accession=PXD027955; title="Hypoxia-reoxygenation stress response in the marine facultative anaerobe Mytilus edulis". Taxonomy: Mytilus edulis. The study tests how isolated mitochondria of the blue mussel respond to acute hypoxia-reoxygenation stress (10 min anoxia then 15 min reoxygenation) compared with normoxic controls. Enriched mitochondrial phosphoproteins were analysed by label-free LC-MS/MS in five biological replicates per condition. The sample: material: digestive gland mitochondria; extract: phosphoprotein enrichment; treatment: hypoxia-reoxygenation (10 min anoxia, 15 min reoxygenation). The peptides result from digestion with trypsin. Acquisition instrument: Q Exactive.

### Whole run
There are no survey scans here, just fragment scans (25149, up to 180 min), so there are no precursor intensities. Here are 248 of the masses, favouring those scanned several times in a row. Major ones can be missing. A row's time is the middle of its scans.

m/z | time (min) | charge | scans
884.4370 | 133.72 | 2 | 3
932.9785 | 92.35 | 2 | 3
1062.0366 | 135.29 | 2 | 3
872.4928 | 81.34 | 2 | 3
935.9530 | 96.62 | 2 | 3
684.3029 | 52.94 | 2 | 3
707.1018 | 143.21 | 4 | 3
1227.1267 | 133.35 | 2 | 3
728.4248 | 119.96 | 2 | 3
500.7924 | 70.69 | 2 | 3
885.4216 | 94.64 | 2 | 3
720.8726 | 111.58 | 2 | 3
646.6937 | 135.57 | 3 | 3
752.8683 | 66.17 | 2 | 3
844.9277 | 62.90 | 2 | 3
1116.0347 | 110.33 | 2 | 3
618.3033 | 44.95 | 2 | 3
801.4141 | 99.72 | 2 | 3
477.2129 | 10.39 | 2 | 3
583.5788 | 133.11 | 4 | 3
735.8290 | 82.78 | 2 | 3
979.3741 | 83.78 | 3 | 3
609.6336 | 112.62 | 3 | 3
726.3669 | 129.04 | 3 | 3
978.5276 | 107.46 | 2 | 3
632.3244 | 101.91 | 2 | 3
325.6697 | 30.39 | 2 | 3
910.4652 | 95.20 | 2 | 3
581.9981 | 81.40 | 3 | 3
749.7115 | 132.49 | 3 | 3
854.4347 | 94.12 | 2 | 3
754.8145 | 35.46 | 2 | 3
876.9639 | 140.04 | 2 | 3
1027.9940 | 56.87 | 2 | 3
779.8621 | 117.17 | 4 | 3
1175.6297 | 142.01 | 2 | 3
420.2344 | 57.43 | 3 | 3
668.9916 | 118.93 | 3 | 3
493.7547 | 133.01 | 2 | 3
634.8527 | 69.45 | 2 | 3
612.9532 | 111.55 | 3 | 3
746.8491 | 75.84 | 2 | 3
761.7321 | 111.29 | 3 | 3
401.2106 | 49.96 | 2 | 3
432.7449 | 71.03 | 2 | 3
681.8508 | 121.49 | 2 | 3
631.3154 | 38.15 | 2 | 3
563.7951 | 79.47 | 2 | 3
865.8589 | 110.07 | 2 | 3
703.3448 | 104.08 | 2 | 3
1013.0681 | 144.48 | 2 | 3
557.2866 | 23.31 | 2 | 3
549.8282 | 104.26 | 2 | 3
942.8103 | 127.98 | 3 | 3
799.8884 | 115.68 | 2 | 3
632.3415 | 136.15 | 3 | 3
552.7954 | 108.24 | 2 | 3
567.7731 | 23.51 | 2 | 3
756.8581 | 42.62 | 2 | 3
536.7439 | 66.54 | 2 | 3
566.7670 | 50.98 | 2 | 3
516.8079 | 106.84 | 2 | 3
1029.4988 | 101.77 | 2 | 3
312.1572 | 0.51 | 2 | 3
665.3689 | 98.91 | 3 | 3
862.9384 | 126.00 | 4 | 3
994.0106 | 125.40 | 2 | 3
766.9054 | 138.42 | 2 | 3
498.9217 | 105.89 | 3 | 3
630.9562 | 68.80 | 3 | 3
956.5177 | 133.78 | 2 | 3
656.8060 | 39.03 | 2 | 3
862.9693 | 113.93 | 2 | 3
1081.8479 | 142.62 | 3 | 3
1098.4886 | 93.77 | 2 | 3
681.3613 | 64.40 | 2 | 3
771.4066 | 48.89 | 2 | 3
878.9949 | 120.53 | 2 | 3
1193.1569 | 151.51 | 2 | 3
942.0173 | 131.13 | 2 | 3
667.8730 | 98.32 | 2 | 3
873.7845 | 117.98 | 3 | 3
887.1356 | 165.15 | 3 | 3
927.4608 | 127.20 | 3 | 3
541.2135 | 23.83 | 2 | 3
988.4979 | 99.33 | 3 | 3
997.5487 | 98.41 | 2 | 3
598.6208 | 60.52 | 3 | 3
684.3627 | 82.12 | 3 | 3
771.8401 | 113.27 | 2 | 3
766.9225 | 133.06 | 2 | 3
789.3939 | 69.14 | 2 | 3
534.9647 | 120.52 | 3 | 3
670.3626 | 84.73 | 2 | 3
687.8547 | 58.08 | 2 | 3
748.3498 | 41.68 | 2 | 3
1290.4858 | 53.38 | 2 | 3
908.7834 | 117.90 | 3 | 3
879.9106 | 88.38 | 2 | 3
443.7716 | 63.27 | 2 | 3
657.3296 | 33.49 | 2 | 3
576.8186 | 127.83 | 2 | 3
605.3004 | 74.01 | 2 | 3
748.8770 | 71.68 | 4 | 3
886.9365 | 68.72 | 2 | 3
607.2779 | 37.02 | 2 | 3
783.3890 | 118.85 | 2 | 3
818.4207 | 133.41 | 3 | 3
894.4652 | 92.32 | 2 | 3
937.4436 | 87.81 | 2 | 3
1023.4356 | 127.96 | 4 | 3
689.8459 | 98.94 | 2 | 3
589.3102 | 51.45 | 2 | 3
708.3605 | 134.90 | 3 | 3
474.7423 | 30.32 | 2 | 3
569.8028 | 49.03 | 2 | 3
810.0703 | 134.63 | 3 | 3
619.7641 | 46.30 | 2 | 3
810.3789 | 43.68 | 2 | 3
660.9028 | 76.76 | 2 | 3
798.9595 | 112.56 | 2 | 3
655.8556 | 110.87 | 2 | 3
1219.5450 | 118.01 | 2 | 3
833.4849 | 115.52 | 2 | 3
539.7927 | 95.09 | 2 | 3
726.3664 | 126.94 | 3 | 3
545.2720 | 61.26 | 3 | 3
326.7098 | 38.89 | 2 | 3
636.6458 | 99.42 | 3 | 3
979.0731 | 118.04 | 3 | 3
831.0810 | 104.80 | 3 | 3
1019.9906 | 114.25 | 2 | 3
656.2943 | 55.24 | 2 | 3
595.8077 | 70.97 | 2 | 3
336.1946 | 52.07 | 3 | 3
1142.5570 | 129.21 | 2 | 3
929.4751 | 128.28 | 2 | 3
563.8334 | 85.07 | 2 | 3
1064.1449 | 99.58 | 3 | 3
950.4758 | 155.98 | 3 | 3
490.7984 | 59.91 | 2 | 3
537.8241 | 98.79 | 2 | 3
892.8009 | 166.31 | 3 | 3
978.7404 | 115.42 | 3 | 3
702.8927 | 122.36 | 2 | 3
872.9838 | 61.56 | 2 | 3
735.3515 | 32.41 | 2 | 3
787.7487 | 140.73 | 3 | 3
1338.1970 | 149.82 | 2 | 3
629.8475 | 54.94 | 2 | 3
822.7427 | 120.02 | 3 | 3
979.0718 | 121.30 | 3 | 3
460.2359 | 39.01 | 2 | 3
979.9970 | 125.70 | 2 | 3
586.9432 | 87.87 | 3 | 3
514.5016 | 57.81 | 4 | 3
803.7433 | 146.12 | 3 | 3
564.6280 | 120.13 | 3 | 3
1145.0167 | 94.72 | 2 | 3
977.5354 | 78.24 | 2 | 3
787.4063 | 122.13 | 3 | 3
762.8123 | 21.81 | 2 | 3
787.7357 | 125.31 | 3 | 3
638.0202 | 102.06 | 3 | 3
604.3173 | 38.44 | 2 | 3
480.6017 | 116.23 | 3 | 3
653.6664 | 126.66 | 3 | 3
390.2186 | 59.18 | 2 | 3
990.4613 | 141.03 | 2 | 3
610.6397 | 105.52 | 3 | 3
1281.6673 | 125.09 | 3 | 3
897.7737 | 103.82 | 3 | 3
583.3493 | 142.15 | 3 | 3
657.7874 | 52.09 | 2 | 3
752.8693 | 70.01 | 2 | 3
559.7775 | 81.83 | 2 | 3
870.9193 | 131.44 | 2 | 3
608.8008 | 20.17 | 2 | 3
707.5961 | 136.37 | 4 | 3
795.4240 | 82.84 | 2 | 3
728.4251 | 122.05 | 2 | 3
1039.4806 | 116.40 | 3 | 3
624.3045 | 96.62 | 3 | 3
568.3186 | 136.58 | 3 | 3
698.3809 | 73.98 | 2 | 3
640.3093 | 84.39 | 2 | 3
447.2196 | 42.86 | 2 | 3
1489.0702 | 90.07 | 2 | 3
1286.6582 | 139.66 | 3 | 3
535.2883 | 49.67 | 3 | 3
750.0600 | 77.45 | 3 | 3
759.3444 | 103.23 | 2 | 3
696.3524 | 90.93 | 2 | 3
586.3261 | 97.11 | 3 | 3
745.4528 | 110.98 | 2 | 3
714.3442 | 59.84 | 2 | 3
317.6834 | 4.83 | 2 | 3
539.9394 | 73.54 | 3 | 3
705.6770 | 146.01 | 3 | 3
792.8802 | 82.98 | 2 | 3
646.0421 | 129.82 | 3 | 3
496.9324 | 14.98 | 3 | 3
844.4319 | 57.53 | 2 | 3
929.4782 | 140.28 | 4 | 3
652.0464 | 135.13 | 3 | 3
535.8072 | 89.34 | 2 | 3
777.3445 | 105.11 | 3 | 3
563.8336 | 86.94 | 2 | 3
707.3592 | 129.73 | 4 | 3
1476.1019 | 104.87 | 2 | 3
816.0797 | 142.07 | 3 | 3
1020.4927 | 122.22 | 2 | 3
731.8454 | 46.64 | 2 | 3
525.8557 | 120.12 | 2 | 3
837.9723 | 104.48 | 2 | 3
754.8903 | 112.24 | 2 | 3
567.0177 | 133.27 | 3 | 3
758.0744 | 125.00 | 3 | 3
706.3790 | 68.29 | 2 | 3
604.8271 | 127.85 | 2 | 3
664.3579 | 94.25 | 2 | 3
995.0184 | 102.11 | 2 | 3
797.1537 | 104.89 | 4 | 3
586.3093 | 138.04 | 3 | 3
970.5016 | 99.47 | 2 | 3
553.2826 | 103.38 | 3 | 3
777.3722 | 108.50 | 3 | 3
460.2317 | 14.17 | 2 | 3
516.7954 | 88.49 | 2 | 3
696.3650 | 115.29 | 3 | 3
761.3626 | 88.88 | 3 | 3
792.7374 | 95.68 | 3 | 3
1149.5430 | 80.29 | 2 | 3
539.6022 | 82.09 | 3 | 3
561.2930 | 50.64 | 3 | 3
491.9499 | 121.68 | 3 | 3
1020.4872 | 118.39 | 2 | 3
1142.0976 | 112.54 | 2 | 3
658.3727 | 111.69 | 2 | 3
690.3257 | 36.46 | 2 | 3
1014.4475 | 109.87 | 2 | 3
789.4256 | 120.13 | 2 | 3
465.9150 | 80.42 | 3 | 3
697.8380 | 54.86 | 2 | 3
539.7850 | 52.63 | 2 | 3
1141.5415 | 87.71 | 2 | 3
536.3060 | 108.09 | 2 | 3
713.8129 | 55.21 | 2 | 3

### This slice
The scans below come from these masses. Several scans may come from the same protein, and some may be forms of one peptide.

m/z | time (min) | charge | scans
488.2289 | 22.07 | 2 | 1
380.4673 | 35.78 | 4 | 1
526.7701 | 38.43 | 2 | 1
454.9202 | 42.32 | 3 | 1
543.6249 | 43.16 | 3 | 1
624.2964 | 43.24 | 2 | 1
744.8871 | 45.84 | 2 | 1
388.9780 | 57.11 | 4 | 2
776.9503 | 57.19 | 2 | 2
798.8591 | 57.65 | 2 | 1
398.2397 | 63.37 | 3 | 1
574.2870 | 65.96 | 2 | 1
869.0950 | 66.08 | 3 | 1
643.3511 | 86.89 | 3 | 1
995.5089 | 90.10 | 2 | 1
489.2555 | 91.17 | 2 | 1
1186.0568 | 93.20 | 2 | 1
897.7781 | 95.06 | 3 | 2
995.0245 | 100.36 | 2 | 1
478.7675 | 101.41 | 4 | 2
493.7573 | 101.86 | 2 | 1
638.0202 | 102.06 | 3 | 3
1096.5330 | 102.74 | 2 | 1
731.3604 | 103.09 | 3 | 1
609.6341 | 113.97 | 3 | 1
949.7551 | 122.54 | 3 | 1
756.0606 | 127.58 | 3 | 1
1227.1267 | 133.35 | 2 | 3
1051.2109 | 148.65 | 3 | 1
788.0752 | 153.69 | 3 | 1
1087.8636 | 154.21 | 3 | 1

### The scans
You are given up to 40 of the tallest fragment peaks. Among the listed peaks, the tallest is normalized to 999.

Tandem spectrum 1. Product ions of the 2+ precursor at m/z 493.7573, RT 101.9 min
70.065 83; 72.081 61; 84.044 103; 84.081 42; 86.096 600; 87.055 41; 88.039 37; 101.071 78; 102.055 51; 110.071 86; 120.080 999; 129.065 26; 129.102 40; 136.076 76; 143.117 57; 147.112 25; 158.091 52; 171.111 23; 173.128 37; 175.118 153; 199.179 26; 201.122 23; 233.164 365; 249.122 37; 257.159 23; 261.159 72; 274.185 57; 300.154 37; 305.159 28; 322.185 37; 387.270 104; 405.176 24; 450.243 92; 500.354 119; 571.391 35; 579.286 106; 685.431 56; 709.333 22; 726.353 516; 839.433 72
Peak labels: y1 = 175.118 | y2 = 322.185 | y3 = 450.243 | y4 = 579.286 | y5 = 726.353 | y6 = 839.433 | b2 = 261.159 | y1-NH3 = 158.091 | y2-NH3 = 305.159 | y5-NH3 = 709.333 | a2 = 233.164 | internal-FEQ = 405.176 | imm E-H2O = 84.044 | imm L/I = 86.096 | imm Q = 101.071 | imm E = 102.055 | imm F = 120.080
Assignment: FLFEQFR [99%]
Protein: Phospholipid-transporting ATPase (MEDL_46507, A0A8S3TTR2)

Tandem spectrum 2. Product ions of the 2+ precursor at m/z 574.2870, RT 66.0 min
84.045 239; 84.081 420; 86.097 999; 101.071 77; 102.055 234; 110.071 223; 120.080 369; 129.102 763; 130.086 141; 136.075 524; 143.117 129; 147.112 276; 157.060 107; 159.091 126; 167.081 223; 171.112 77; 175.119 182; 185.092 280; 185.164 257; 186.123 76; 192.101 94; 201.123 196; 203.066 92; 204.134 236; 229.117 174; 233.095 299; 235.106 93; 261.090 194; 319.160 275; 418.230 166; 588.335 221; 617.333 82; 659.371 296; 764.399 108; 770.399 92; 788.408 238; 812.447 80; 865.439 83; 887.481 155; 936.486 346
Peak labels: y1 = 147.112 | y2 = 204.134 | y3 = 319.160 | y4 = 418.230 | y6 = 588.335 | y7 = 659.371 | y8 = 788.408 | y9 = 887.481 | b2 = 261.090 | y1-H2O = 129.102 | y1-NH3 = 130.086 | y2-H2O = 186.123 | y8-H2O = 770.399 | a1 = 102.055 | a2 = 233.095 | internal-GL-CO = 143.117 | internal-GL = 171.112 | internal-VE-CO = 201.123 | internal-VE = 229.117 | imm E-H2O = 84.045 | imm K-NH3 = 84.081 | imm L/I = 86.097
Assignment: EMVEAGLVDGK [99%]
Protein: non-specific serine/threonine protein kinase (MEDL_63647, A0A8S3V6C4)

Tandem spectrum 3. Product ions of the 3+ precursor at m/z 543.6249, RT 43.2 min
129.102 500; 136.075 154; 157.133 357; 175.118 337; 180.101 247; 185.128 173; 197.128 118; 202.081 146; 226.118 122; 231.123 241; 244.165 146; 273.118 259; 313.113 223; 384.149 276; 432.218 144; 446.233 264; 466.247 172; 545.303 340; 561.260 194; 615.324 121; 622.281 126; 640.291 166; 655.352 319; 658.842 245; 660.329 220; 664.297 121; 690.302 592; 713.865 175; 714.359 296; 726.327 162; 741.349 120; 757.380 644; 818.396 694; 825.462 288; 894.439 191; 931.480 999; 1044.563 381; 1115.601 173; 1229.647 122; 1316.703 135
Peak labels: y1 = 175.118 | y3 = 432.218 | y4 = 561.260 | y5 = 690.302 | y6 = 818.396 | y7 = 931.480 | y7^2 = 466.247 | y8 = 1044.563 | y9 = 1115.601 | y10 = 1229.647 | y10^2 = 615.324 | y11^2 = 658.842 | b2 = 185.128 | y12-H2O^2 = 713.865 | y12-NH3^2 = 714.359 | a2 = 157.133 | internal-SN = 202.081 | internal-SNA = 273.118
Assignment: LAQSNAILKEEQER [99%]
Protein: Beta-taxilin,Alpha-taxilin,Gamma-taxilin (MEDL_14072, A0A8S3QV05)

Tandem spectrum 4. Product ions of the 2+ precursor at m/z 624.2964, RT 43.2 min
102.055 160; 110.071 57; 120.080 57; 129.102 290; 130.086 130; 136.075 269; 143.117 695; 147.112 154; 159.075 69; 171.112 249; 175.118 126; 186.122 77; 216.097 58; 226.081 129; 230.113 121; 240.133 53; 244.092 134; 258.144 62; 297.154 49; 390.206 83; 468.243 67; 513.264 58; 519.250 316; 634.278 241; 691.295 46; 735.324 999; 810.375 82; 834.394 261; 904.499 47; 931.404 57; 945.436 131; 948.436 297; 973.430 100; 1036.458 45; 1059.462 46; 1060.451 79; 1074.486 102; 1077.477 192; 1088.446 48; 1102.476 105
Peak labels: y1 = 175.118 | y3 = 390.206 | y4 = 519.250 | y5 = 634.278 | y6 = 735.324 | y7 = 834.394 | y8 = 948.436 | y9 = 1077.477 | b2 = 171.112 | b5 = 513.264 | y8-NH3 = 931.404 | y9-H2O = 1059.462 | y9-NH3 = 1060.451 | a2 = 143.117 | internal-NT = 216.097 | internal-EN-H2O = 226.081 | internal-EN = 244.092 | imm E = 102.055
Assignment: GIENVTDENTR [99%]
Protein: Sulfotransferase domain-containing protein (MEDL_15578, A0A8S3R715)

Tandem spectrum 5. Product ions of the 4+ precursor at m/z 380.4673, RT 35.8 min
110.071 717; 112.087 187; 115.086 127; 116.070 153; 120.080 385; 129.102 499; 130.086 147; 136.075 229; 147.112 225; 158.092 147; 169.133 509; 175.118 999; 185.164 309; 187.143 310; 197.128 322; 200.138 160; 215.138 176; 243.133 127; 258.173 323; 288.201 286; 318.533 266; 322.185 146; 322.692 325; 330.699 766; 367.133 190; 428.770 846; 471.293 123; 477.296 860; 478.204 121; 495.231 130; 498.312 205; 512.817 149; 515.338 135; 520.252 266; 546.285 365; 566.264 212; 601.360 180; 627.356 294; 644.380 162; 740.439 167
Peak labels: y1 = 175.118 | y4 = 515.338 | y4^2 = 258.173 | y5 = 644.380 | y5^2 = 322.692 | y7^2 = 428.770 | y8^2 = 477.296 | y8^3 = 318.533 | y9^2 = 512.817 | b3 = 367.133 | b4 = 495.231 | b5 = 566.264 | y1-NH3 = 158.092 | y4-NH3 = 498.312 | y5-NH3 = 627.356 | y6-NH3 = 740.439 | b4-NH3 = 478.204 | internal-PV-CO = 169.133 | internal-PV = 197.128 | internal-KA = 200.138 | internal-IE-CO = 215.138 | internal-IE = 243.133 | imm H = 110.071 | imm R-NH3 = 112.087
Assignment: DNHKAPVIEALRR [99%]
Protein: RP-L10e (MEDL_14295, A0A8S3QUV2)

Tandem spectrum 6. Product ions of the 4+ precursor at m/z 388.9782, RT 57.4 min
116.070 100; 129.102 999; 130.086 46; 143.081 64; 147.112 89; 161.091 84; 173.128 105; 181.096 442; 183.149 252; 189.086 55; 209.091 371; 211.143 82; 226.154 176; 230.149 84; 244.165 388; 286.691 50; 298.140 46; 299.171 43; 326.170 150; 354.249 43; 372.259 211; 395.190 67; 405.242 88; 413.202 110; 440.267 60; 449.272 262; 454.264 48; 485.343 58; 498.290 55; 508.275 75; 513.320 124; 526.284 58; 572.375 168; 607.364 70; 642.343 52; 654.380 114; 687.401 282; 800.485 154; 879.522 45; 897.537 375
Peak labels: y1 = 147.112 | y2 = 244.165 | y3 = 372.259 | y4 = 485.343 | y5 = 572.375 | y5^2 = 286.691 | y6 = 687.401 | y7 = 800.485 | y8 = 897.537 | y8^2 = 449.272 | y9^2 = 513.320 | y11^2 = 607.364 | y11^3 = 405.242 | y1-H2O = 129.102 | y1-NH3 = 130.086 | y2-H2O = 226.154 | y3-H2O = 354.249 | y8-H2O = 879.522 | y8-H2O^2 = 440.267 | b2-H2O = 209.091 | internal-ST-CO = 161.091 | internal-PI-CO = 183.149 | internal-ST = 189.086 | internal-PI = 211.143 | internal-TK = 230.149 | internal-PLD = 326.170 | internal-PLDS = 413.202 | internal-KPLD = 454.264 | internal-PLDSI = 526.284 | internal-PLDSIK = 654.380
Assignment: EPISTKPLDSIKPK [99%]
Protein: Dihydrolipoyllysine-residue succinyltransferase component of 2-oxoglutarate dehydrogenase complex, mitochondrial (MEDL_41700, A0A8S3TBG8)

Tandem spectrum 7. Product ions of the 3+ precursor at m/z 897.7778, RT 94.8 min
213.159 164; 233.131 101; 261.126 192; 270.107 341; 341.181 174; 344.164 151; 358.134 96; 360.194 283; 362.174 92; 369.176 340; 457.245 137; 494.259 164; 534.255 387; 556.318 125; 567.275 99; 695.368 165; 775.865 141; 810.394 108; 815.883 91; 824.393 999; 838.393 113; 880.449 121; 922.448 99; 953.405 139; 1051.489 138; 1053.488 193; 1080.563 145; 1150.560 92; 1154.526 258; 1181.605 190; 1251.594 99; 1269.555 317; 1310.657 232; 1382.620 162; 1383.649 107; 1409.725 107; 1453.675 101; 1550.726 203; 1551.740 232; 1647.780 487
Peak labels: y4 = 567.275 | y5 = 695.368 | y6 = 810.394 | y9 = 1053.488 | y10 = 1154.526 | y11 = 1269.555 | y13 = 1453.675 | y14 = 1550.726 | y14^2 = 775.865 | y15 = 1647.780 | y15^2 = 824.393 | b2 = 213.159 | b3 = 360.194 | y15-NH3^2 = 815.883 | b5-H2O = 556.318 | internal-LM[Oxidation]-CO = 233.131 | internal-LM[Oxidation] = 261.126 | internal-M[Oxidation]LT-H2O = 344.164 | internal-QND = 358.134 | internal-M[Oxidation]LT = 362.174 | internal-PPALD = 494.259 | y14 iso1 = 1551.740
Assignment: VLM[Oxidation]LTLQNDPPALDTGADDKEQYK [99%]
Protein: non-specific serine/threonine protein kinase (MEDL_63647, A0A8S3V6C4)

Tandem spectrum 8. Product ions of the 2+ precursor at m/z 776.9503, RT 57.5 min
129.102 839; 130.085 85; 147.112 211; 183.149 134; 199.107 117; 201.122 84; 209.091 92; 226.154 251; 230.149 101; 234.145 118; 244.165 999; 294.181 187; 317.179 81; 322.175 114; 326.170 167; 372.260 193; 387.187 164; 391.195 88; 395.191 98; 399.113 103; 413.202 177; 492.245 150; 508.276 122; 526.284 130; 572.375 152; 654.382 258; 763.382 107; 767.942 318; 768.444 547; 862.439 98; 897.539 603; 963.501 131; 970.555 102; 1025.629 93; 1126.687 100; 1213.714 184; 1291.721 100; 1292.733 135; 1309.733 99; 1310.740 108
The same neutral mass as scan 6, in a different charge state and at about the same time. The peaks in common include scan 6's y1, y2, y3, y5 and y8.
Peak labels: y1 = 147.112 | y2 = 244.165 | y3 = 372.260 | y5 = 572.375 | y8 = 897.539 | y9 = 1025.629 | y10 = 1126.687 | y11 = 1213.714 | b12 = 1309.733 | y1-H2O = 129.102 | y1-NH3 = 130.085 | y2-H2O = 226.154 | b2-H2O = 209.091 | b3-H2O = 322.175 | b12-H2O = 1291.721 | a2 = 199.107 | precursor-H2O^2 = 767.942 | internal-IS = 201.122 | internal-TK = 230.149 | internal-STK = 317.179 | internal-PLD = 326.170 | internal-PLDS = 413.202 | internal-PLDSI = 526.284 | internal-PLDSIK = 654.382 | precursor-H2O^2 iso1 = 768.444 | b12-H2O iso1 = 1292.733 | b12 iso1 = 1310.740
Assignment: EPISTKPLDSIKPK [99%]
Protein: Dihydrolipoyllysine-residue succinyltransferase component of 2-oxoglutarate dehydrogenase complex, mitochondrial (MEDL_41700, A0A8S3TBG8)

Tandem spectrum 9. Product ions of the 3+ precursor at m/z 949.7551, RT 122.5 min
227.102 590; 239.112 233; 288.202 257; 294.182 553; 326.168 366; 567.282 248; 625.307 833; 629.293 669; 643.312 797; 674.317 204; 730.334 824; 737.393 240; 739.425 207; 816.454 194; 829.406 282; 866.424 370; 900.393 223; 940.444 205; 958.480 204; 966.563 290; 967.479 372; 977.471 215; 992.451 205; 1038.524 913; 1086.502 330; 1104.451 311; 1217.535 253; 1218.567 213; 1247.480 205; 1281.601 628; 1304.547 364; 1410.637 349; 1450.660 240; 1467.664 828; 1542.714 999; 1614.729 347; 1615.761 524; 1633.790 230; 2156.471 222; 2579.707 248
Peak labels: y2 = 294.182 | y5 = 629.293 | y6 = 730.334 | y7 = 829.406 | y10 = 1217.535 | y13 = 1542.714 | b2 = 239.112 | b6 = 643.312 | b8 = 900.393 | b9 = 1086.502 | b11 = 1304.547 | y8-NH3 = 940.444 | b6-H2O = 625.307 | internal-PE = 227.102 | internal-PEV = 326.168
Assignment: HTFVGTPC[Carbamidomethyl]WM[Oxidation]APEVMEQVTGYDFK selected as M+1 [80%]; or HTFVGTPC[Carbamidomethyl]W[Oxidation]MAPEVMEQVTGYDFK selected as M+1 [5%]
Protein: non-specific serine/threonine protein kinase (MEDL_63647, A0A8S3V6C4)

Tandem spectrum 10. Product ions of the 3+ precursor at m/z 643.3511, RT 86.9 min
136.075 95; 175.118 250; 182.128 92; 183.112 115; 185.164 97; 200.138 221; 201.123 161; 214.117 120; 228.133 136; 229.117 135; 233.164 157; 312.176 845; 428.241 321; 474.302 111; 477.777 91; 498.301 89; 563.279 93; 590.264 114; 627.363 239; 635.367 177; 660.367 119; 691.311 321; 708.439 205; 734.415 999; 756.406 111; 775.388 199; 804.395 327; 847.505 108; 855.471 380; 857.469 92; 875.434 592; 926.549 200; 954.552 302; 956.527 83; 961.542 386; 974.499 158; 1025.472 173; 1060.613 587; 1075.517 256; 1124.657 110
Peak labels: y1 = 175.118 | y2 = 312.176 | y4 = 590.264 | y5 = 691.311 | y6 = 804.395 | y7 = 875.434 | y8 = 974.499 | b2 = 229.117 | b4 = 498.301 | b6 = 708.439 | b7 = 855.471 | b7^2 = 428.241 | b8 = 954.552 | b8^2 = 477.777 | b10 = 1124.657 | a2 = 201.123 | a8 = 926.549 | imm Y = 136.075
Assignment: VEIRPIM[Oxidation]VVALTYDHR [99%]
Protein: Dihydrolipoyllysine-residue succinyltransferase component of 2-oxoglutarate dehydrogenase complex, mitochondrial (MEDL_41700, A0A8S3TBG8)
Apparently also in the isolation window: VLNWDADTVVR/2 at m/z 644.34, with y4 = 474.302 | y6 = 660.367 | y7 = 775.388 | y9 = 1075.517

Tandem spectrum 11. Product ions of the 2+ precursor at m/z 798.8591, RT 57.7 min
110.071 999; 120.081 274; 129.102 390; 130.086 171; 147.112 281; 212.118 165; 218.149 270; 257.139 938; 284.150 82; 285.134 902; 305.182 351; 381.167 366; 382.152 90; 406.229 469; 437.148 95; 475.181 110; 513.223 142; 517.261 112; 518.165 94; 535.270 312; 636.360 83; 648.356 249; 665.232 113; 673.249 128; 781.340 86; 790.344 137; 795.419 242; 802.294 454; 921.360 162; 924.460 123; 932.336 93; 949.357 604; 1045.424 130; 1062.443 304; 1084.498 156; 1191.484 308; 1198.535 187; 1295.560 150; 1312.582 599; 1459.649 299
Peak labels: y1 = 147.112 | y2 = 218.149 | y3 = 305.182 | y4 = 406.229 | y5 = 535.270 | y6 = 648.356 | y7 = 795.419 | y8 = 924.460 | y9 = 1084.498 | y10 = 1198.535 | y11 = 1312.582 | y12 = 1459.649 | b2 = 285.134 | b4 = 513.223 | b5 = 673.249 | b6 = 802.294 | b7 = 949.357 | b7^2 = 475.181 | b8 = 1062.443 | b9 = 1191.484 | y1-H2O = 129.102 | y1-NH3 = 130.086 | y5-H2O = 517.261 | y11-NH3 = 1295.560 | b3-H2O = 381.167 | b3-NH3 = 382.152 | b7-NH3 = 932.336 | b8-NH3 = 1045.424 | a2 = 257.139 | a7 = 921.360 | precursor-NH3^2 = 790.344 | internal-C[Carbamidomethyl]EF = 437.148 | internal-NNC[Carbamidomethyl]E = 518.165 | imm H = 110.071 | imm F = 120.081
Assignment: HFNNC[Carbamidomethyl]EFLETSAK [99%]
Protein: small monomeric GTPase (MEDL_24132, A0A8S3RT08)

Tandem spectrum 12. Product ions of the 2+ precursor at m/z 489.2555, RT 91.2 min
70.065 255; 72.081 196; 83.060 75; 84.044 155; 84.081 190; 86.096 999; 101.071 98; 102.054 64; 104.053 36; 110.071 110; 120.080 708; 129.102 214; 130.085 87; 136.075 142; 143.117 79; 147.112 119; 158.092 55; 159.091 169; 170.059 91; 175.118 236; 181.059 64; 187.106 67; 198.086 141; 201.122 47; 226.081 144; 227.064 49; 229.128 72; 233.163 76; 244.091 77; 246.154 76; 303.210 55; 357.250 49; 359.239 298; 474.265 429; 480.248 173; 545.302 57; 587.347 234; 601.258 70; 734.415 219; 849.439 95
Peak labels: y1 = 175.118 | y2 = 246.154 | y3 = 359.239 | y4 = 474.265 | y5 = 587.347 | y6 = 734.415 | y7 = 849.439 | b2 = 244.091 | y1-NH3 = 158.092 | y2-NH3 = 229.128 | b2-H2O = 226.081 | b2-NH3 = 227.064 | b5-H2O = 601.258 | a1 = 101.071 | precursor-H2O^2 = 480.248 | imm Q-NH3 = 84.044 | imm L/I = 86.096 | imm F = 120.080
Assignment: QDFLDIAR [99%]
Protein: Phospholipid-transporting ATPase (MEDL_46507, A0A8S3TTR2)

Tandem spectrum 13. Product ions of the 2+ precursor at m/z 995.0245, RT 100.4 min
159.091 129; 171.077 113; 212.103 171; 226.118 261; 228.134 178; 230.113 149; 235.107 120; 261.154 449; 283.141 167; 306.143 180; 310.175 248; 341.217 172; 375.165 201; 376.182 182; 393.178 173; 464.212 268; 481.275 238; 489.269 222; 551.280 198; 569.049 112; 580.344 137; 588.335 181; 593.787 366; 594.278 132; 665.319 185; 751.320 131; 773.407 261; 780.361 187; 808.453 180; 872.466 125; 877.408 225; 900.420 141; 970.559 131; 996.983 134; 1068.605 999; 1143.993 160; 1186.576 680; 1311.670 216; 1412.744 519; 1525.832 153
Peak labels: y2 = 261.154 | y3 = 376.182 | y4 = 489.269 | y5 = 588.335 | y7 = 773.407 | y10 = 1068.605 | y12 = 1311.670 | y13 = 1412.744 | y14 = 1525.832 | b3 = 230.113 | b4 = 393.178 | b5 = 464.212 | b3-H2O = 212.103 | b4-H2O = 375.165 | internal-QP = 226.118 | internal-AY = 235.107 | internal-AYA = 306.143 | internal-PVVNA = 481.275 | internal-PVVNAV = 580.344
Assignment: ASAYALTDQPVVNAVIDNK [90%]
Protein: Dihydrolipoyllysine-residue succinyltransferase component of 2-oxoglutarate dehydrogenase complex, mitochondrial (MEDL_41700, A0A8S3TBG8)

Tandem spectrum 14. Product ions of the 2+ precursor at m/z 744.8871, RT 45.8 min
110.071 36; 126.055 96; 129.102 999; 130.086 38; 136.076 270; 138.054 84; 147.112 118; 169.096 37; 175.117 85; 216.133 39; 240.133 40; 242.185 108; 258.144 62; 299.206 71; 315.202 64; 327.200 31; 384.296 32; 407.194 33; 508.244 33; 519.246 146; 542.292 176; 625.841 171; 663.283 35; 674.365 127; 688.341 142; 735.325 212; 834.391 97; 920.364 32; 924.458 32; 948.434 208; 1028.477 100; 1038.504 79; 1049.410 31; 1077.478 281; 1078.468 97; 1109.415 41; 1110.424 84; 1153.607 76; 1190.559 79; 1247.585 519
Against scan 4, the neutral mass is about 241.18 Da heavier. Shared peaks include that scan's y1, y4, y6, y7, y8 and y9.
Peak labels: y1 = 175.117 | y4 = 519.246 | y6 = 735.325 | y7 = 834.391 | y8 = 948.434 | y9 = 1077.478 | y10 = 1190.559 | y11 = 1247.585 | y12^2 = 688.341 | b2 = 242.185 | b3 = 299.206
Assignment: LKGIENVTDENTR [99%]
Protein: Sulfotransferase domain-containing protein (MEDL_15578, A0A8S3R715)

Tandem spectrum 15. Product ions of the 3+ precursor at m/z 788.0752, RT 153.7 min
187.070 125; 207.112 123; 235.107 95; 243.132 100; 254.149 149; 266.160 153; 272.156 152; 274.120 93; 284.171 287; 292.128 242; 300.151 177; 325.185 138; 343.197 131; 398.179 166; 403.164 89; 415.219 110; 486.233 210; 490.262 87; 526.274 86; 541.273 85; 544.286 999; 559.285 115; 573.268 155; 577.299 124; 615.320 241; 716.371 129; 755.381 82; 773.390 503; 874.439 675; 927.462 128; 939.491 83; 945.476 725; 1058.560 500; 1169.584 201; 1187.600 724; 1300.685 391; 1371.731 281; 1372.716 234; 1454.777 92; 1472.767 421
Peak labels: y2 = 284.171 | y4 = 544.286 | y5 = 615.320 | y6 = 716.371 | y7 = 773.390 | y8 = 874.439 | y9 = 945.476 | y10 = 1058.560 | y11 = 1187.600 | y12 = 1300.685 | y13 = 1371.731 | y14 = 1472.767 | b2 = 187.070 | b3 = 300.151 | b4 = 486.233 | b5 = 573.268 | y2-H2O = 266.160 | y4-H2O = 526.274 | y7-H2O = 755.381 | y9-H2O = 927.462 | y11-H2O = 1169.584 | a3 = 272.156 | internal-SF-CO = 207.112 | internal-SF = 235.107 | internal-IE = 243.132 | internal-WS = 274.120 | internal-SFG = 292.128 | internal-GITA = 343.197 | internal-PYH = 398.179 | internal-TAIE = 415.219
Assignment: ADIWSFGITAIELATGTAPYHK [99%]
Protein: non-specific serine/threonine protein kinase (MEDL_63647, A0A8S3V6C4)

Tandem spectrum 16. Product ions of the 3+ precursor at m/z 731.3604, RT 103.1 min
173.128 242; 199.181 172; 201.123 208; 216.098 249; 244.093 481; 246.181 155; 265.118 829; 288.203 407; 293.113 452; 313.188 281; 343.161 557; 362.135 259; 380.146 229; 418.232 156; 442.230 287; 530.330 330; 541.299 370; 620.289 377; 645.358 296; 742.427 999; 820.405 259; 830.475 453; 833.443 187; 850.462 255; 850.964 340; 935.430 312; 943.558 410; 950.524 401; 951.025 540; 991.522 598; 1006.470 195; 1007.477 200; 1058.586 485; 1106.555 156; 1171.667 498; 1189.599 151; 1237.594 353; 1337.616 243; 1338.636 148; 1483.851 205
Peak labels: y2 = 246.181 | y4 = 418.232 | y6 = 620.289 | y8 = 820.405 | y9 = 935.430 | y10 = 1006.470 | y13 = 1337.616 | b2 = 244.093 | b3 = 343.161 | b4 = 442.230 | b5 = 541.299 | a2 = 216.098 | internal-VVN = 313.188 | y10 iso1 = 1007.477
Assignment: NEVVVVNTPSFADSISDGDVK [99%]
Protein: Dihydrolipoyllysine-residue succinyltransferase component of 2-oxoglutarate dehydrogenase complex, mitochondrial (MEDL_41700, A0A8S3TBG8)

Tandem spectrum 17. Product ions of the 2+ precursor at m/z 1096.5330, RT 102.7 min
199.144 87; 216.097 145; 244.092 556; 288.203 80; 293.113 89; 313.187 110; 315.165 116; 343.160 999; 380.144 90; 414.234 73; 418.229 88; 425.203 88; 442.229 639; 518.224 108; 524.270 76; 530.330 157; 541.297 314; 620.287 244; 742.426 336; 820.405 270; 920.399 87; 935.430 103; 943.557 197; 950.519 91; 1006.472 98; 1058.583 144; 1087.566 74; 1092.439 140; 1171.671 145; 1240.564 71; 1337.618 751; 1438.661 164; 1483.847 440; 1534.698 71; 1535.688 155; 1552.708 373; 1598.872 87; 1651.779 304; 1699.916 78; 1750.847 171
Same neutral mass as scan 16, at another charge and at about the same time. The peaks in common include that scan's b4, b5, y4, y6, y8, y9, y10 and y13.
Peak labels: y4 = 418.229 | y6 = 620.287 | y8 = 820.405 | y9 = 935.430 | y10 = 1006.472 | y12 = 1240.564 | y13 = 1337.618 | y14 = 1438.661 | y15 = 1552.708 | y16 = 1651.779 | y17 = 1750.847 | b2 = 244.092 | b3 = 343.160 | b4 = 442.229 | b5 = 541.297 | y15-H2O = 1534.698 | y15-NH3 = 1535.688 | b4-NH3 = 425.203 | b5-NH3 = 524.270 | a2 = 216.097 | a3 = 315.165 | a4 = 414.234 | internal-VV = 199.144 | internal-VVN = 313.187 | internal-PSFAD = 518.224
Assignment: NEVVVVNTPSFADSISDGDVK [99%]
Protein: Dihydrolipoyllysine-residue succinyltransferase component of 2-oxoglutarate dehydrogenase complex, mitochondrial (MEDL_41700, A0A8S3TBG8)

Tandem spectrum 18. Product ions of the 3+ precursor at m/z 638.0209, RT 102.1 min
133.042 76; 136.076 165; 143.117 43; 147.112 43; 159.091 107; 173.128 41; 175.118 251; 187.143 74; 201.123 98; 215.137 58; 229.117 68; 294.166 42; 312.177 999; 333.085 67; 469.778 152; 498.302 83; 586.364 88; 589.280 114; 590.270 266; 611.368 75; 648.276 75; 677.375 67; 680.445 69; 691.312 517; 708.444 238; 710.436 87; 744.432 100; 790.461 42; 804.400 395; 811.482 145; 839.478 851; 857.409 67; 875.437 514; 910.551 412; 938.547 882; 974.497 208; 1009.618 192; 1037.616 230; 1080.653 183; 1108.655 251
Relative to scan 10, the neutral mass is about 15.99 Da lighter. Shared peaks include scan 10's b6, y1, y2, y4, y5, y6, y7 and y8. Moved by the same mass, divided by the ion's charge: scan 10's b7 to 839.478, b8 to 938.547, b8^2 to 469.778, b10 to 1108.655.
Peak labels: y1 = 175.118 | y2 = 312.177 | y4 = 590.270 | y5 = 691.312 | y6 = 804.400 | y7 = 875.437 | y8 = 974.497 | b2 = 229.117 | b4 = 498.302 | b6 = 708.444 | b7 = 839.478 | b8 = 938.547 | b8^2 = 469.778 | b9 = 1037.616 | b10 = 1108.655 | b11^2 = 611.368 | y2-H2O = 294.166 | a2 = 201.123 | a6 = 680.445 | a7 = 811.482 | a8 = 910.551 | a9 = 1009.618 | a10 = 1080.653 | internal-LT-CO = 187.143 | internal-LT = 215.137 | imm Y = 136.076
Assignment: VEIRPIMVVALTYDHR [99%]
Protein: Dihydrolipoyllysine-residue succinyltransferase component of 2-oxoglutarate dehydrogenase complex, mitochondrial (MEDL_41700, A0A8S3TBG8)

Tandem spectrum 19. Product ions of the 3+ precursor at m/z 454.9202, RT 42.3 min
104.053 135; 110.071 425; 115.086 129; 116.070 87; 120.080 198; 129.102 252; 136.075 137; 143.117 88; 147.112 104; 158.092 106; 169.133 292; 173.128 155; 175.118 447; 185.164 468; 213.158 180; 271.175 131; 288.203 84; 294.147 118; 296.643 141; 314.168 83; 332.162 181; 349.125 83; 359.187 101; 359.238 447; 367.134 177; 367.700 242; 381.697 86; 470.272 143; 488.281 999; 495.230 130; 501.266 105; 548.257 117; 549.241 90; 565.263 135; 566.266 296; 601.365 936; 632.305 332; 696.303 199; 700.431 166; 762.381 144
Compared with scan 5, the neutral mass is about 156.10 Da lighter. Shared peaks include that scan's b3, b4, b5 and y1. Moved by the same mass: that scan's y4 to 359.238 (y3 here), y5 to 488.281 (y4 here).
Peak labels: y1 = 175.118 | y2 = 288.203 | y3 = 359.238 | y4 = 488.281 | y5 = 601.365 | y6 = 700.431 | b3 = 367.134 | b4 = 495.230 | b5 = 566.266 | b6^2 = 332.162 | b7 = 762.381 | b7^2 = 381.697 | y1-NH3 = 158.092 | y2-NH3 = 271.175 | y4-H2O = 470.272 | b3-H2O = 349.125 | b5-H2O = 548.257 | b5-NH3 = 549.241 | internal-VI-CO = 185.164 | internal-VI = 213.158 | internal-IEA = 314.168 | imm H = 110.071
Assignment: DNHKAPVIEALR [99%]
Protein: RP-L10e (MEDL_14295, A0A8S3QUV2)

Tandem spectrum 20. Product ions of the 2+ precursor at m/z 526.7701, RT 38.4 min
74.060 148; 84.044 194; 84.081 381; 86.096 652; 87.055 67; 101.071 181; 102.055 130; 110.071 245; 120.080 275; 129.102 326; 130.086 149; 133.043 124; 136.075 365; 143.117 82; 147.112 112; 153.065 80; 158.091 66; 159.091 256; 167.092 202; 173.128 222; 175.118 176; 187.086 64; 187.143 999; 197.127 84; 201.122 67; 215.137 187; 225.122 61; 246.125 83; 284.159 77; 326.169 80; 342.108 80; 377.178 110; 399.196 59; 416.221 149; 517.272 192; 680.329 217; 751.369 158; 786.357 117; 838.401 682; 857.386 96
Peak labels: y1 = 175.118 | y4 = 416.221 | y5 = 517.272 | y6 = 680.329 | y7 = 751.369 | y8 = 838.401 | b2 = 215.137 | y1-NH3 = 158.091 | y4-NH3 = 399.196 | b2-H2O = 197.127 | b3-H2O = 284.159 | a1 = 74.060 | a2 = 187.143 | internal-LS-CO = 173.128 | internal-LS = 201.122 | imm L/I = 86.096 | imm Y = 136.075
Assignment: TLSAYTGPSR [99%]
Protein: Metalloendopeptidase (MEDL_56685, A0A8S3UPJ3)

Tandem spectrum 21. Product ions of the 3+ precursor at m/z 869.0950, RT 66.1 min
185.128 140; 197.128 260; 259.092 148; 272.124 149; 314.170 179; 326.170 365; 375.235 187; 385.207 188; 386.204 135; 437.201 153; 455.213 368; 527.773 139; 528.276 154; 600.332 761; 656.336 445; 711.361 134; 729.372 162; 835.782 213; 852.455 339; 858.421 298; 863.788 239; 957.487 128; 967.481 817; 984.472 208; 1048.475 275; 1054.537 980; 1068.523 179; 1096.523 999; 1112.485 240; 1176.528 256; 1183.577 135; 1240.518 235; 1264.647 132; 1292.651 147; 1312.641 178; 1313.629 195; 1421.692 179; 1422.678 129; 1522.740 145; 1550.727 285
Peak labels: none
Assignment: unknown

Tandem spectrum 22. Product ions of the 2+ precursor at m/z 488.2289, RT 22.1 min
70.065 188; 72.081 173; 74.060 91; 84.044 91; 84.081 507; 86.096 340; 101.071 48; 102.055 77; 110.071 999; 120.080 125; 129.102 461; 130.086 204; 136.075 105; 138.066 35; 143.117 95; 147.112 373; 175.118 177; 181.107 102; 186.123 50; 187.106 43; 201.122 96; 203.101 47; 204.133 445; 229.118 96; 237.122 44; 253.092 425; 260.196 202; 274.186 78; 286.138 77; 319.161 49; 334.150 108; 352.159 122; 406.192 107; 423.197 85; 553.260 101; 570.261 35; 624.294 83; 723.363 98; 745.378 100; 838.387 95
Peak labels: y1 = 147.112 | y2 = 204.133 | y3 = 319.161 | y4 = 406.192 | y5 = 553.260 | y6 = 624.294 | y7 = 723.363 | y8 = 838.387 | b2 = 253.092 | b3 = 352.159 | b4 = 423.197 | b5 = 570.261 | y1-H2O = 129.102 | y1-NH3 = 130.086 | y2-H2O = 186.123 | y2-NH3 = 187.106 | b3-H2O = 334.150 | internal-DVA = 286.138 | imm V = 72.081 | imm K-NH3 = 84.081 | imm H = 110.071 | imm F = 120.080
Assignment: HDVAFSDGK [99%]
Protein: Phospholipid-transporting ATPase (MEDL_46507, A0A8S3TTR2)

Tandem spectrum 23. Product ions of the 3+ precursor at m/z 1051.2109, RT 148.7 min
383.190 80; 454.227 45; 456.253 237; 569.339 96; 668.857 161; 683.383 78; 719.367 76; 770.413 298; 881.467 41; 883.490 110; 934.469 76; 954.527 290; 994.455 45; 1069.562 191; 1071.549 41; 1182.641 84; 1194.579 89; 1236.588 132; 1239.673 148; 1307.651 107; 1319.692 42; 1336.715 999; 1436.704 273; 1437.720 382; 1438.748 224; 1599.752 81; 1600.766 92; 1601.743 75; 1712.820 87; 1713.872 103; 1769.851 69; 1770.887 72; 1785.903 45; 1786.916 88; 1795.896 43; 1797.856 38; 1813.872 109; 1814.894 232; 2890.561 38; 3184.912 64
Peak labels: y4 = 456.253 | y5 = 569.339 | y6 = 683.383 | y7 = 770.413 | y8 = 883.490 | y9 = 954.527 | y10 = 1069.562 | y11 = 1182.641 | y12 = 1239.673 | y13 = 1336.715 | y13^2 = 668.857 | b8 = 934.469 | b10 = 1194.579 | b11 = 1307.651 | b12 = 1436.704 | b13 = 1599.752 | b14 = 1712.820 | b15 = 1813.872 | y13-NH3 = 1319.692 | b15-H2O = 1795.896 | a15 = 1785.903 | internal-PGLD = 383.190 | internal-PGLDA = 454.227 | b13 iso1 = 1600.766 | a15 iso1 = 1786.916
Assignment: TVSIDDRFPYLEYLTPGLDAISNLPSPR selected as M+2 [99%]
Protein: Sulfotransferase domain-containing protein (MEDL_15578, A0A8S3R715)

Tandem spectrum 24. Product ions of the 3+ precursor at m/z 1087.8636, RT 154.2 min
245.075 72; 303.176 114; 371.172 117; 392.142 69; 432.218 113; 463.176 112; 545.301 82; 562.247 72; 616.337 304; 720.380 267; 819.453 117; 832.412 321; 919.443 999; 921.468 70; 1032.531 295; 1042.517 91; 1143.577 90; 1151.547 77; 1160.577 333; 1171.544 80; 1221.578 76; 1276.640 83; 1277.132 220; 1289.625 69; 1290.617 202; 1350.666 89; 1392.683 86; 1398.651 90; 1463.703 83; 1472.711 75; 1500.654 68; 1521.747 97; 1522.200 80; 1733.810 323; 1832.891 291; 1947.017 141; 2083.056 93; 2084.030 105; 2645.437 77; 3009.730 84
Peak labels: y3 = 303.176 | y4 = 432.218 | y5 = 545.301 | y6 = 616.337 | y8 = 832.412 | y10 = 1032.531 | y11 = 1160.577 | y12 = 1289.625 | y16 = 1733.810 | y17 = 1832.891 | y23^2 = 1276.640 | y27^2 = 1521.747 | b5 = 562.247 | b8 = 919.443 | y11-NH3 = 1143.577 | y26-NH3^2 = 1463.703 | internal-DE = 245.075 | internal-PLC[Carbamidomethyl] = 371.172 | internal-DEF = 392.142 | internal-PLC[Carbamidomethyl]VHL = 720.380 | y23^2 iso1 = 1277.132
Assignment: AFVDEFPLC[Carbamidomethyl]VHLVSDELEQLSSEALEAGR selected as M+1 [99%]
Protein: RP-L10e (MEDL_14295, A0A8S3QUV2)

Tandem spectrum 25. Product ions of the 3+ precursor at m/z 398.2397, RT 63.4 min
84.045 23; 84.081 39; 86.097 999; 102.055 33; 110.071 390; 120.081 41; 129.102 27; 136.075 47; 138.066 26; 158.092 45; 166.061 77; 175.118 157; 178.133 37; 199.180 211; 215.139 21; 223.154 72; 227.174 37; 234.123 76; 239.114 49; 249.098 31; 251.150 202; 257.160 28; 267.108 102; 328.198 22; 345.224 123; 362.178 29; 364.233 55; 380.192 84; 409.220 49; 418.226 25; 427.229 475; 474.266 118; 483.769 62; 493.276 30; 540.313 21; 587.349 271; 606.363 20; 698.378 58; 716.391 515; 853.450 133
Peak labels: y1 = 175.118 | y3 = 345.224 | y4 = 474.266 | y5 = 587.349 | y6 = 716.391 | y7 = 853.450 | y7^2 = 427.229 | y8^2 = 483.769 | y9^2 = 540.313 | b2 = 227.174 | b5 = 606.363 | y1-NH3 = 158.092 | y2-NH3 = 257.160 | y3-NH3 = 328.198 | y6-H2O = 698.378 | y7-H2O^2 = 418.226 | a2 = 199.180 | internal-LH-CO = 223.154 | internal-HE-CO = 239.114 | internal-HE-H2O = 249.098 | internal-LH = 251.150 | internal-HE = 267.108 | internal-LHE-H2O = 362.178 | internal-ILH = 364.233 | internal-LHE = 380.192 | internal-ILHE = 493.276 | imm E-H2O = 84.045 | imm L/I = 86.097 | imm E = 102.055 | imm H = 110.071
Assignment: IILHEIEAVR [99%]
Protein: Anoctamin (MEDL_22418, A0A8S3RFU4)

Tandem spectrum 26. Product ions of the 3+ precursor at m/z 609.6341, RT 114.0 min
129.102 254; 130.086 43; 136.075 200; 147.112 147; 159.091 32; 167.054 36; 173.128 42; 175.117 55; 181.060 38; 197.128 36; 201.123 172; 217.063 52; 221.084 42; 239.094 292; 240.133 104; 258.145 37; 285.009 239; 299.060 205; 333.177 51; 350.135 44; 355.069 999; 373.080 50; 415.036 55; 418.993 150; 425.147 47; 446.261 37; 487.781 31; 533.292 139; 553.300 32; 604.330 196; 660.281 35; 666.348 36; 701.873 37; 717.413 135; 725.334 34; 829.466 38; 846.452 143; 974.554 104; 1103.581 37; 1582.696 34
Peak labels: y1 = 147.112 | y3 = 333.177 | y4 = 446.261 | y5 = 533.292 | y6 = 604.330 | y7 = 717.413 | y8 = 846.452 | y9 = 974.554 | y9^2 = 487.781 | y10 = 1103.581 | y12^2 = 666.348 | y13^2 = 701.873 | b3 = 425.147 | y1-H2O = 129.102 | y1-NH3 = 130.086 | y2-H2O = 258.145 | internal-YAD = 350.135 | imm Y = 136.075
Assignment: M[Oxidation]NYADIEKEIASLGEK [99%]
Protein: Dihydrolipoyllysine-residue succinyltransferase component of 2-oxoglutarate dehydrogenase complex, mitochondrial (MEDL_41700, A0A8S3TBG8)

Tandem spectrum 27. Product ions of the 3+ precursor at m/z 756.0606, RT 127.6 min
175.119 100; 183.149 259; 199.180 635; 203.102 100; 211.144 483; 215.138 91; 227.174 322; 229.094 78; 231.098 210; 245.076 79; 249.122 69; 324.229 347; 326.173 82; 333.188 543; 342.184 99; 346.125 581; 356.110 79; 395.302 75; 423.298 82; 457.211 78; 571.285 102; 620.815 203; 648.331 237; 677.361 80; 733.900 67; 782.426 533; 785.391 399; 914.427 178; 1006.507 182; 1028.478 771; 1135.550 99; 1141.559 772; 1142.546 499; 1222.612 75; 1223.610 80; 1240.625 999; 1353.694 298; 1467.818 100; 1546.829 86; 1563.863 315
Peak labels: y1 = 175.119 | y3 = 333.188 | y6 = 648.331 | y7 = 785.391 | y8 = 914.427 | y9 = 1028.478 | y10 = 1141.559 | y10^2 = 571.285 | y11 = 1240.625 | y11^2 = 620.815 | y12 = 1353.694 | y12^2 = 677.361 | y13^2 = 733.900 | y14 = 1563.863 | y14^2 = 782.426 | b2 = 227.174 | y11-H2O = 1222.612 | y11-NH3 = 1223.610 | y14-NH3 = 1546.829 | a2 = 199.180 | internal-PL-CO = 183.149 | internal-TE-CO = 203.102 | internal-PL = 211.144 | internal-LT = 215.138 | internal-TE = 231.098 | internal-ED = 245.076 | internal-PLI = 324.229 | internal-MPL = 342.184 | internal-TED = 346.125 | internal-PLIV = 423.298 | internal-DMPL = 457.211
Assignment: LLTEDMPLIVINEHSLDGTR [99%]
Protein: Phospholipid-transporting ATPase (MEDL_46507, A0A8S3TTR2)

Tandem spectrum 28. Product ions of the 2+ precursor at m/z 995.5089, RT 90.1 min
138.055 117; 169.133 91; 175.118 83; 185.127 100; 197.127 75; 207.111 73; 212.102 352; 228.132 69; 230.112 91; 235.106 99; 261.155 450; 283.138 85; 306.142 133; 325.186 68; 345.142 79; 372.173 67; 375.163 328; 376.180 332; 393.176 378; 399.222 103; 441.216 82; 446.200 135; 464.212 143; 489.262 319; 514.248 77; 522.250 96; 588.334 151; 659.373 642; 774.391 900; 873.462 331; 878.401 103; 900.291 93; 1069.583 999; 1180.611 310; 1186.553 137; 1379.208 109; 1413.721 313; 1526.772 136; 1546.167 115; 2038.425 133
Against scan 13, the neutral mass is about 0.97 Da heavier. The peaks in common include scan 13's b3, b4, b5, y2, y3, y4 and y5. Shifted by that mass: that scan's y7 to 774.391, y10 to 1069.583, y13 to 1413.721, y14 to 1526.772.
Peak labels: y2 = 261.155 | y3 = 376.180 | y4 = 489.262 | y5 = 588.334 | y6 = 659.373 | y7 = 774.391 | y8 = 873.462 | y10 = 1069.583 | y13 = 1413.721 | y14 = 1526.772 | b3 = 230.112 | b4 = 393.176 | b5 = 464.212 | y11-NH3 = 1180.611 | b3-H2O = 212.102 | b4-H2O = 375.163 | b5-H2O = 446.200 | internal-PV-CO = 169.133 | internal-AL = 185.127 | internal-PV = 197.127 | internal-AY-CO = 207.111 | internal-AY = 235.106 | internal-AYA = 306.142 | internal-QPV = 325.186 | internal-N[Deamidated]AVI = 399.222
Assignment: ASAYALTDQPVVN[Deamidated]AVIDNK [99%]
Protein: Dihydrolipoyllysine-residue succinyltransferase component of 2-oxoglutarate dehydrogenase complex, mitochondrial (MEDL_41700, A0A8S3TBG8)

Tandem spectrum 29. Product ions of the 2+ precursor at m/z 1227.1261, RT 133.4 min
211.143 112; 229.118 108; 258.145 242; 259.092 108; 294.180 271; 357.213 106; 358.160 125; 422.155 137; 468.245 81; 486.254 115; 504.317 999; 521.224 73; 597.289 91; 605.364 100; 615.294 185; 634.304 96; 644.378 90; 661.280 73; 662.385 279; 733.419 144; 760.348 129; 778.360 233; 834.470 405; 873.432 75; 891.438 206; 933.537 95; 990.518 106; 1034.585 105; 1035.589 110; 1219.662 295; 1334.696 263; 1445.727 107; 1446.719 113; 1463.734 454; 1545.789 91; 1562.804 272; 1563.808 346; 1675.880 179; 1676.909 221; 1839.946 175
Peak labels: y2 = 294.180 | y4 = 504.317 | y5 = 605.364 | y6 = 662.385 | y7 = 733.419 | y8 = 834.470 | y9 = 933.537 | y10 = 1034.585 | y12 = 1219.662 | y13 = 1334.696 | y14 = 1463.734 | y15 = 1562.804 | y16 = 1675.880 | b3 = 258.145 | b4 = 357.213 | b5 = 486.254 | b6 = 615.294 | b7 = 778.360 | b8 = 891.438 | b9 = 990.518 | y6-H2O = 644.378 | y14-H2O = 1445.727 | y14-NH3 = 1446.719 | y15-NH3 = 1545.789 | b5-H2O = 468.245 | b6-H2O = 597.289 | b7-H2O = 760.348 | b8-H2O = 873.432 | internal-PL = 211.143 | internal-VE = 229.118 | internal-EE = 259.092 | internal-VEE = 358.160 | internal-EEY = 422.155 | internal-VEEY = 521.224 | y10 iso1 = 1035.589 | y15 iso1 = 1563.808
Assignment: SGIVEEYLVEDGQTVTAGTPLFK [99%]
Protein: Dihydrolipoyllysine-residue succinyltransferase component of 2-oxoglutarate dehydrogenase complex, mitochondrial (MEDL_41700, A0A8S3TBG8)

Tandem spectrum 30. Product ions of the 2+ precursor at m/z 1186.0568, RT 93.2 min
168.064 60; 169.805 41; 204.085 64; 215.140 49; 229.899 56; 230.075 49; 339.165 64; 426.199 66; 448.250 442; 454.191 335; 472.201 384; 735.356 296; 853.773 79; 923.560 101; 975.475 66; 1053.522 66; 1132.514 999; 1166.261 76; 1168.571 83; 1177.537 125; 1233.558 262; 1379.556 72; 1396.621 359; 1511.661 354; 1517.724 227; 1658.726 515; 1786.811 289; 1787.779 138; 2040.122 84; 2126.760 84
Peak labels: y4 = 448.250 | y7 = 735.356 | y11 = 1132.514 | y12 = 1233.558 | y13 = 1396.621 | y14 = 1511.661 | y15 = 1658.726 | y16 = 1786.811 | b4 = 472.201 | b8 = 975.475 | b3-H2O = 339.165 | b4-H2O = 454.191 | a2 = 215.140 | precursor-NH3^2 = 1177.537 | internal-ND = 230.075
Assignment: ELNDIKFDYTPGQDTADSVSR [90%]
Protein: non-specific serine/threonine protein kinase (MEDL_63647, A0A8S3V6C4)

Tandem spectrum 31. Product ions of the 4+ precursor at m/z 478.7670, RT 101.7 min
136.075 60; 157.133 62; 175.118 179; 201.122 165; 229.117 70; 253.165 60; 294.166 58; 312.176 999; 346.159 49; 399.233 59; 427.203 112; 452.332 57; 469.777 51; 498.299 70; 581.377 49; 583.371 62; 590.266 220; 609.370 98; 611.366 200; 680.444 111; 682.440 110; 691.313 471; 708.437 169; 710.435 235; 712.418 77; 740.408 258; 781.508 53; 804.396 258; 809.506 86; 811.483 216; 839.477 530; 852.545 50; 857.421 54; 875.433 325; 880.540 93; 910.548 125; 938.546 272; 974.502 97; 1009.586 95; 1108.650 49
Same neutral mass as scan 18, in a different charge state and at about the same time. Recurring here: scan 18's b11^2, y1, y2, y4, y5, y6, y7 and y8.
Peak labels: y1 = 175.118 | y2 = 312.176 | y3 = 427.203 | y4 = 590.266 | y5 = 691.313 | y5^2 = 346.159 | y6 = 804.396 | y7 = 875.433 | y8 = 974.502 | b2 = 229.117 | b4 = 498.299 | b6 = 708.437 | b7 = 839.477 | b8 = 938.546 | b8^2 = 469.777 | b10 = 1108.650 | b11^2 = 611.366 | y2-H2O = 294.166 | y7-H2O = 857.421 | a2 = 201.122 | a6 = 680.444 | a7 = 811.483 | a8 = 910.548 | internal-EIR = 399.233 | imm Y = 136.075
Assignment: VEIRPIMVVALTYDHR [99%]
Protein: Dihydrolipoyllysine-residue succinyltransferase component of 2-oxoglutarate dehydrogenase complex, mitochondrial (MEDL_41700, A0A8S3TBG8)

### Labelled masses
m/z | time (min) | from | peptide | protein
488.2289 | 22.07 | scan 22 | HDVAFSDGK | Phospholipid-transporting ATPase (A0A8S3TTR2)
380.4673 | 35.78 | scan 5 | DNHKAPVIEALRR | RP-L10e (A0A8S3QUV2)
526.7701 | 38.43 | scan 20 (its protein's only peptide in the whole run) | TLSAYTGPSR | Metalloendopeptidase (A0A8S3UPJ3) (rests on one peptide)
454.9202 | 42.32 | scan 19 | DNHKAPVIEALR | RP-L10e (A0A8S3QUV2)
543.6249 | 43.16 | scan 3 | LAQSNAILKEEQER | Beta-taxilin,Alpha-taxilin,Gamma-taxilin (A0A8S3QV05)
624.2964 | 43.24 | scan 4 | GIENVTDENTR | Sulfotransferase domain-containing protein (A0A8S3R715)
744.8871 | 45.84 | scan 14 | LKGIENVTDENTR | Sulfotransferase domain-containing protein (A0A8S3R715)
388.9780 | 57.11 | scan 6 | EPISTKPLDSIKPK | Dihydrolipoyllysine-residue succinyltransferase component of 2-oxoglutarate dehydrogenase complex, mitochondrial (A0A8S3TBG8)
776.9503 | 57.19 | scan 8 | EPISTKPLDSIKPK | Dihydrolipoyllysine-residue succinyltransferase component of 2-oxoglutarate dehydrogenase complex, mitochondrial (A0A8S3TBG8)
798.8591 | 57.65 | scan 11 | HFNNC[Carbamidomethyl]EFLETSAK | small monomeric GTPase (A0A8S3RT08)
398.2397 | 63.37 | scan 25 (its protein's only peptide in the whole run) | IILHEIEAVR | Anoctamin (A0A8S3RFU4) (rests on one peptide)
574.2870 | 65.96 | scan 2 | EMVEAGLVDGK | non-specific serine/threonine protein kinase (A0A8S3V6C4)
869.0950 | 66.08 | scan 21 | unassigned | -
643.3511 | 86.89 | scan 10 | VEIRPIM[Oxidation]VVALTYDHR | Dihydrolipoyllysine-residue succinyltransferase component of 2-oxoglutarate dehydrogenase complex, mitochondrial (A0A8S3TBG8)
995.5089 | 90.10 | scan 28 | ASAYALTDQPVVN[Deamidated]AVIDNK | Dihydrolipoyllysine-residue succinyltransferase component of 2-oxoglutarate dehydrogenase complex, mitochondrial (A0A8S3TBG8)
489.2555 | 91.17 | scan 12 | QDFLDIAR | Phospholipid-transporting ATPase (A0A8S3TTR2)
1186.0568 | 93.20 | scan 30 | ELNDIKFDYTPGQDTADSVSR | non-specific serine/threonine protein kinase (A0A8S3V6C4)
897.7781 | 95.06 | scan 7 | VLM[Oxidation]LTLQNDPPALDTGADDKEQYK | non-specific serine/threonine protein kinase (A0A8S3V6C4)
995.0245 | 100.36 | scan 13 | ASAYALTDQPVVNAVIDNK | Dihydrolipoyllysine-residue succinyltransferase component of 2-oxoglutarate dehydrogenase complex, mitochondrial (A0A8S3TBG8)
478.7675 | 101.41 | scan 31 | VEIRPIMVVALTYDHR | Dihydrolipoyllysine-residue succinyltransferase component of 2-oxoglutarate dehydrogenase complex, mitochondrial (A0A8S3TBG8)
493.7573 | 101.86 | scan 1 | FLFEQFR | Phospholipid-transporting ATPase (A0A8S3TTR2)
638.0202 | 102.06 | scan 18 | VEIRPIMVVALTYDHR | Dihydrolipoyllysine-residue succinyltransferase component of 2-oxoglutarate dehydrogenase complex, mitochondrial (A0A8S3TBG8)
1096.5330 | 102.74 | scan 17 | NEVVVVNTPSFADSISDGDVK | Dihydrolipoyllysine-residue succinyltransferase component of 2-oxoglutarate dehydrogenase complex, mitochondrial (A0A8S3TBG8)
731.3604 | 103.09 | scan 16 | NEVVVVNTPSFADSISDGDVK | Dihydrolipoyllysine-residue succinyltransferase component of 2-oxoglutarate dehydrogenase complex, mitochondrial (A0A8S3TBG8)
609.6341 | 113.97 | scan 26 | M[Oxidation]NYADIEKEIASLGEK | Dihydrolipoyllysine-residue succinyltransferase component of 2-oxoglutarate dehydrogenase complex, mitochondrial (A0A8S3TBG8)
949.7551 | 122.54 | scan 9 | HTFVGTPC[Carbamidomethyl]WM[Oxidation]APEVMEQVTGYDFK selected as M+1 (site uncertain) | non-specific serine/threonine protein kinase (A0A8S3V6C4)
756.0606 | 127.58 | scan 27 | LLTEDMPLIVINEHSLDGTR | Phospholipid-transporting ATPase (A0A8S3TTR2)
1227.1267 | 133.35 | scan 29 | SGIVEEYLVEDGQTVTAGTPLFK | Dihydrolipoyllysine-residue succinyltransferase component of 2-oxoglutarate dehydrogenase complex, mitochondrial (A0A8S3TBG8)
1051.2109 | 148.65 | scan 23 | TVSIDDRFPYLEYLTPGLDAISNLPSPR selected as M+2 | Sulfotransferase domain-containing protein (A0A8S3R715)
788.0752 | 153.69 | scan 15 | ADIWSFGITAIELATGTAPYHK | non-specific serine/threonine protein kinase (A0A8S3V6C4)
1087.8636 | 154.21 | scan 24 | AFVDEFPLC[Carbamidomethyl]VHLVSDELEQLSSEALEAGR selected as M+1 | RP-L10e (A0A8S3QUV2)

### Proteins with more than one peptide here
- Scans 1, 12, 22 and 27: 4 peptides of Phospholipid-transporting ATPase (MEDL_46507, A0A8S3TTR2). These scans cover residues 71-77, 665-684, 723-730 and 929-937 of its 1143 residues.
- Scans 2, 7, 9, 15 and 30: 5 peptides of non-specific serine/threonine protein kinase (MEDL_63647, A0A8S3V6C4). These scans cover residues 145-190, 196-219 and 360-391 of its 421 residues.
- Scans 4, 14 and 23: 3 peptides of Sulfotransferase domain-containing protein (MEDL_15578, A0A8S3R715). These scans cover residues 113-125 and 190-217 of its 420 residues.
- Scans 5, 19 and 24: 3 peptides of RP-L10e (MEDL_14295, A0A8S3QUV2). These scans cover residues 41-69 and 142-154 of its 213 residues.
- Scans 6, 8, 10, 13, 16, 17, 18, 26, 28, 29 and 31: 6 peptides of Dihydrolipoyllysine-residue succinyltransferase component of 2-oxoglutarate dehydrogenase complex, mitochondrial (MEDL_41700, A0A8S3TBG8). These scans cover residues 81-101, 133-155, 210-223, 304-322, 353-368 and 425-440 of its 468 residues.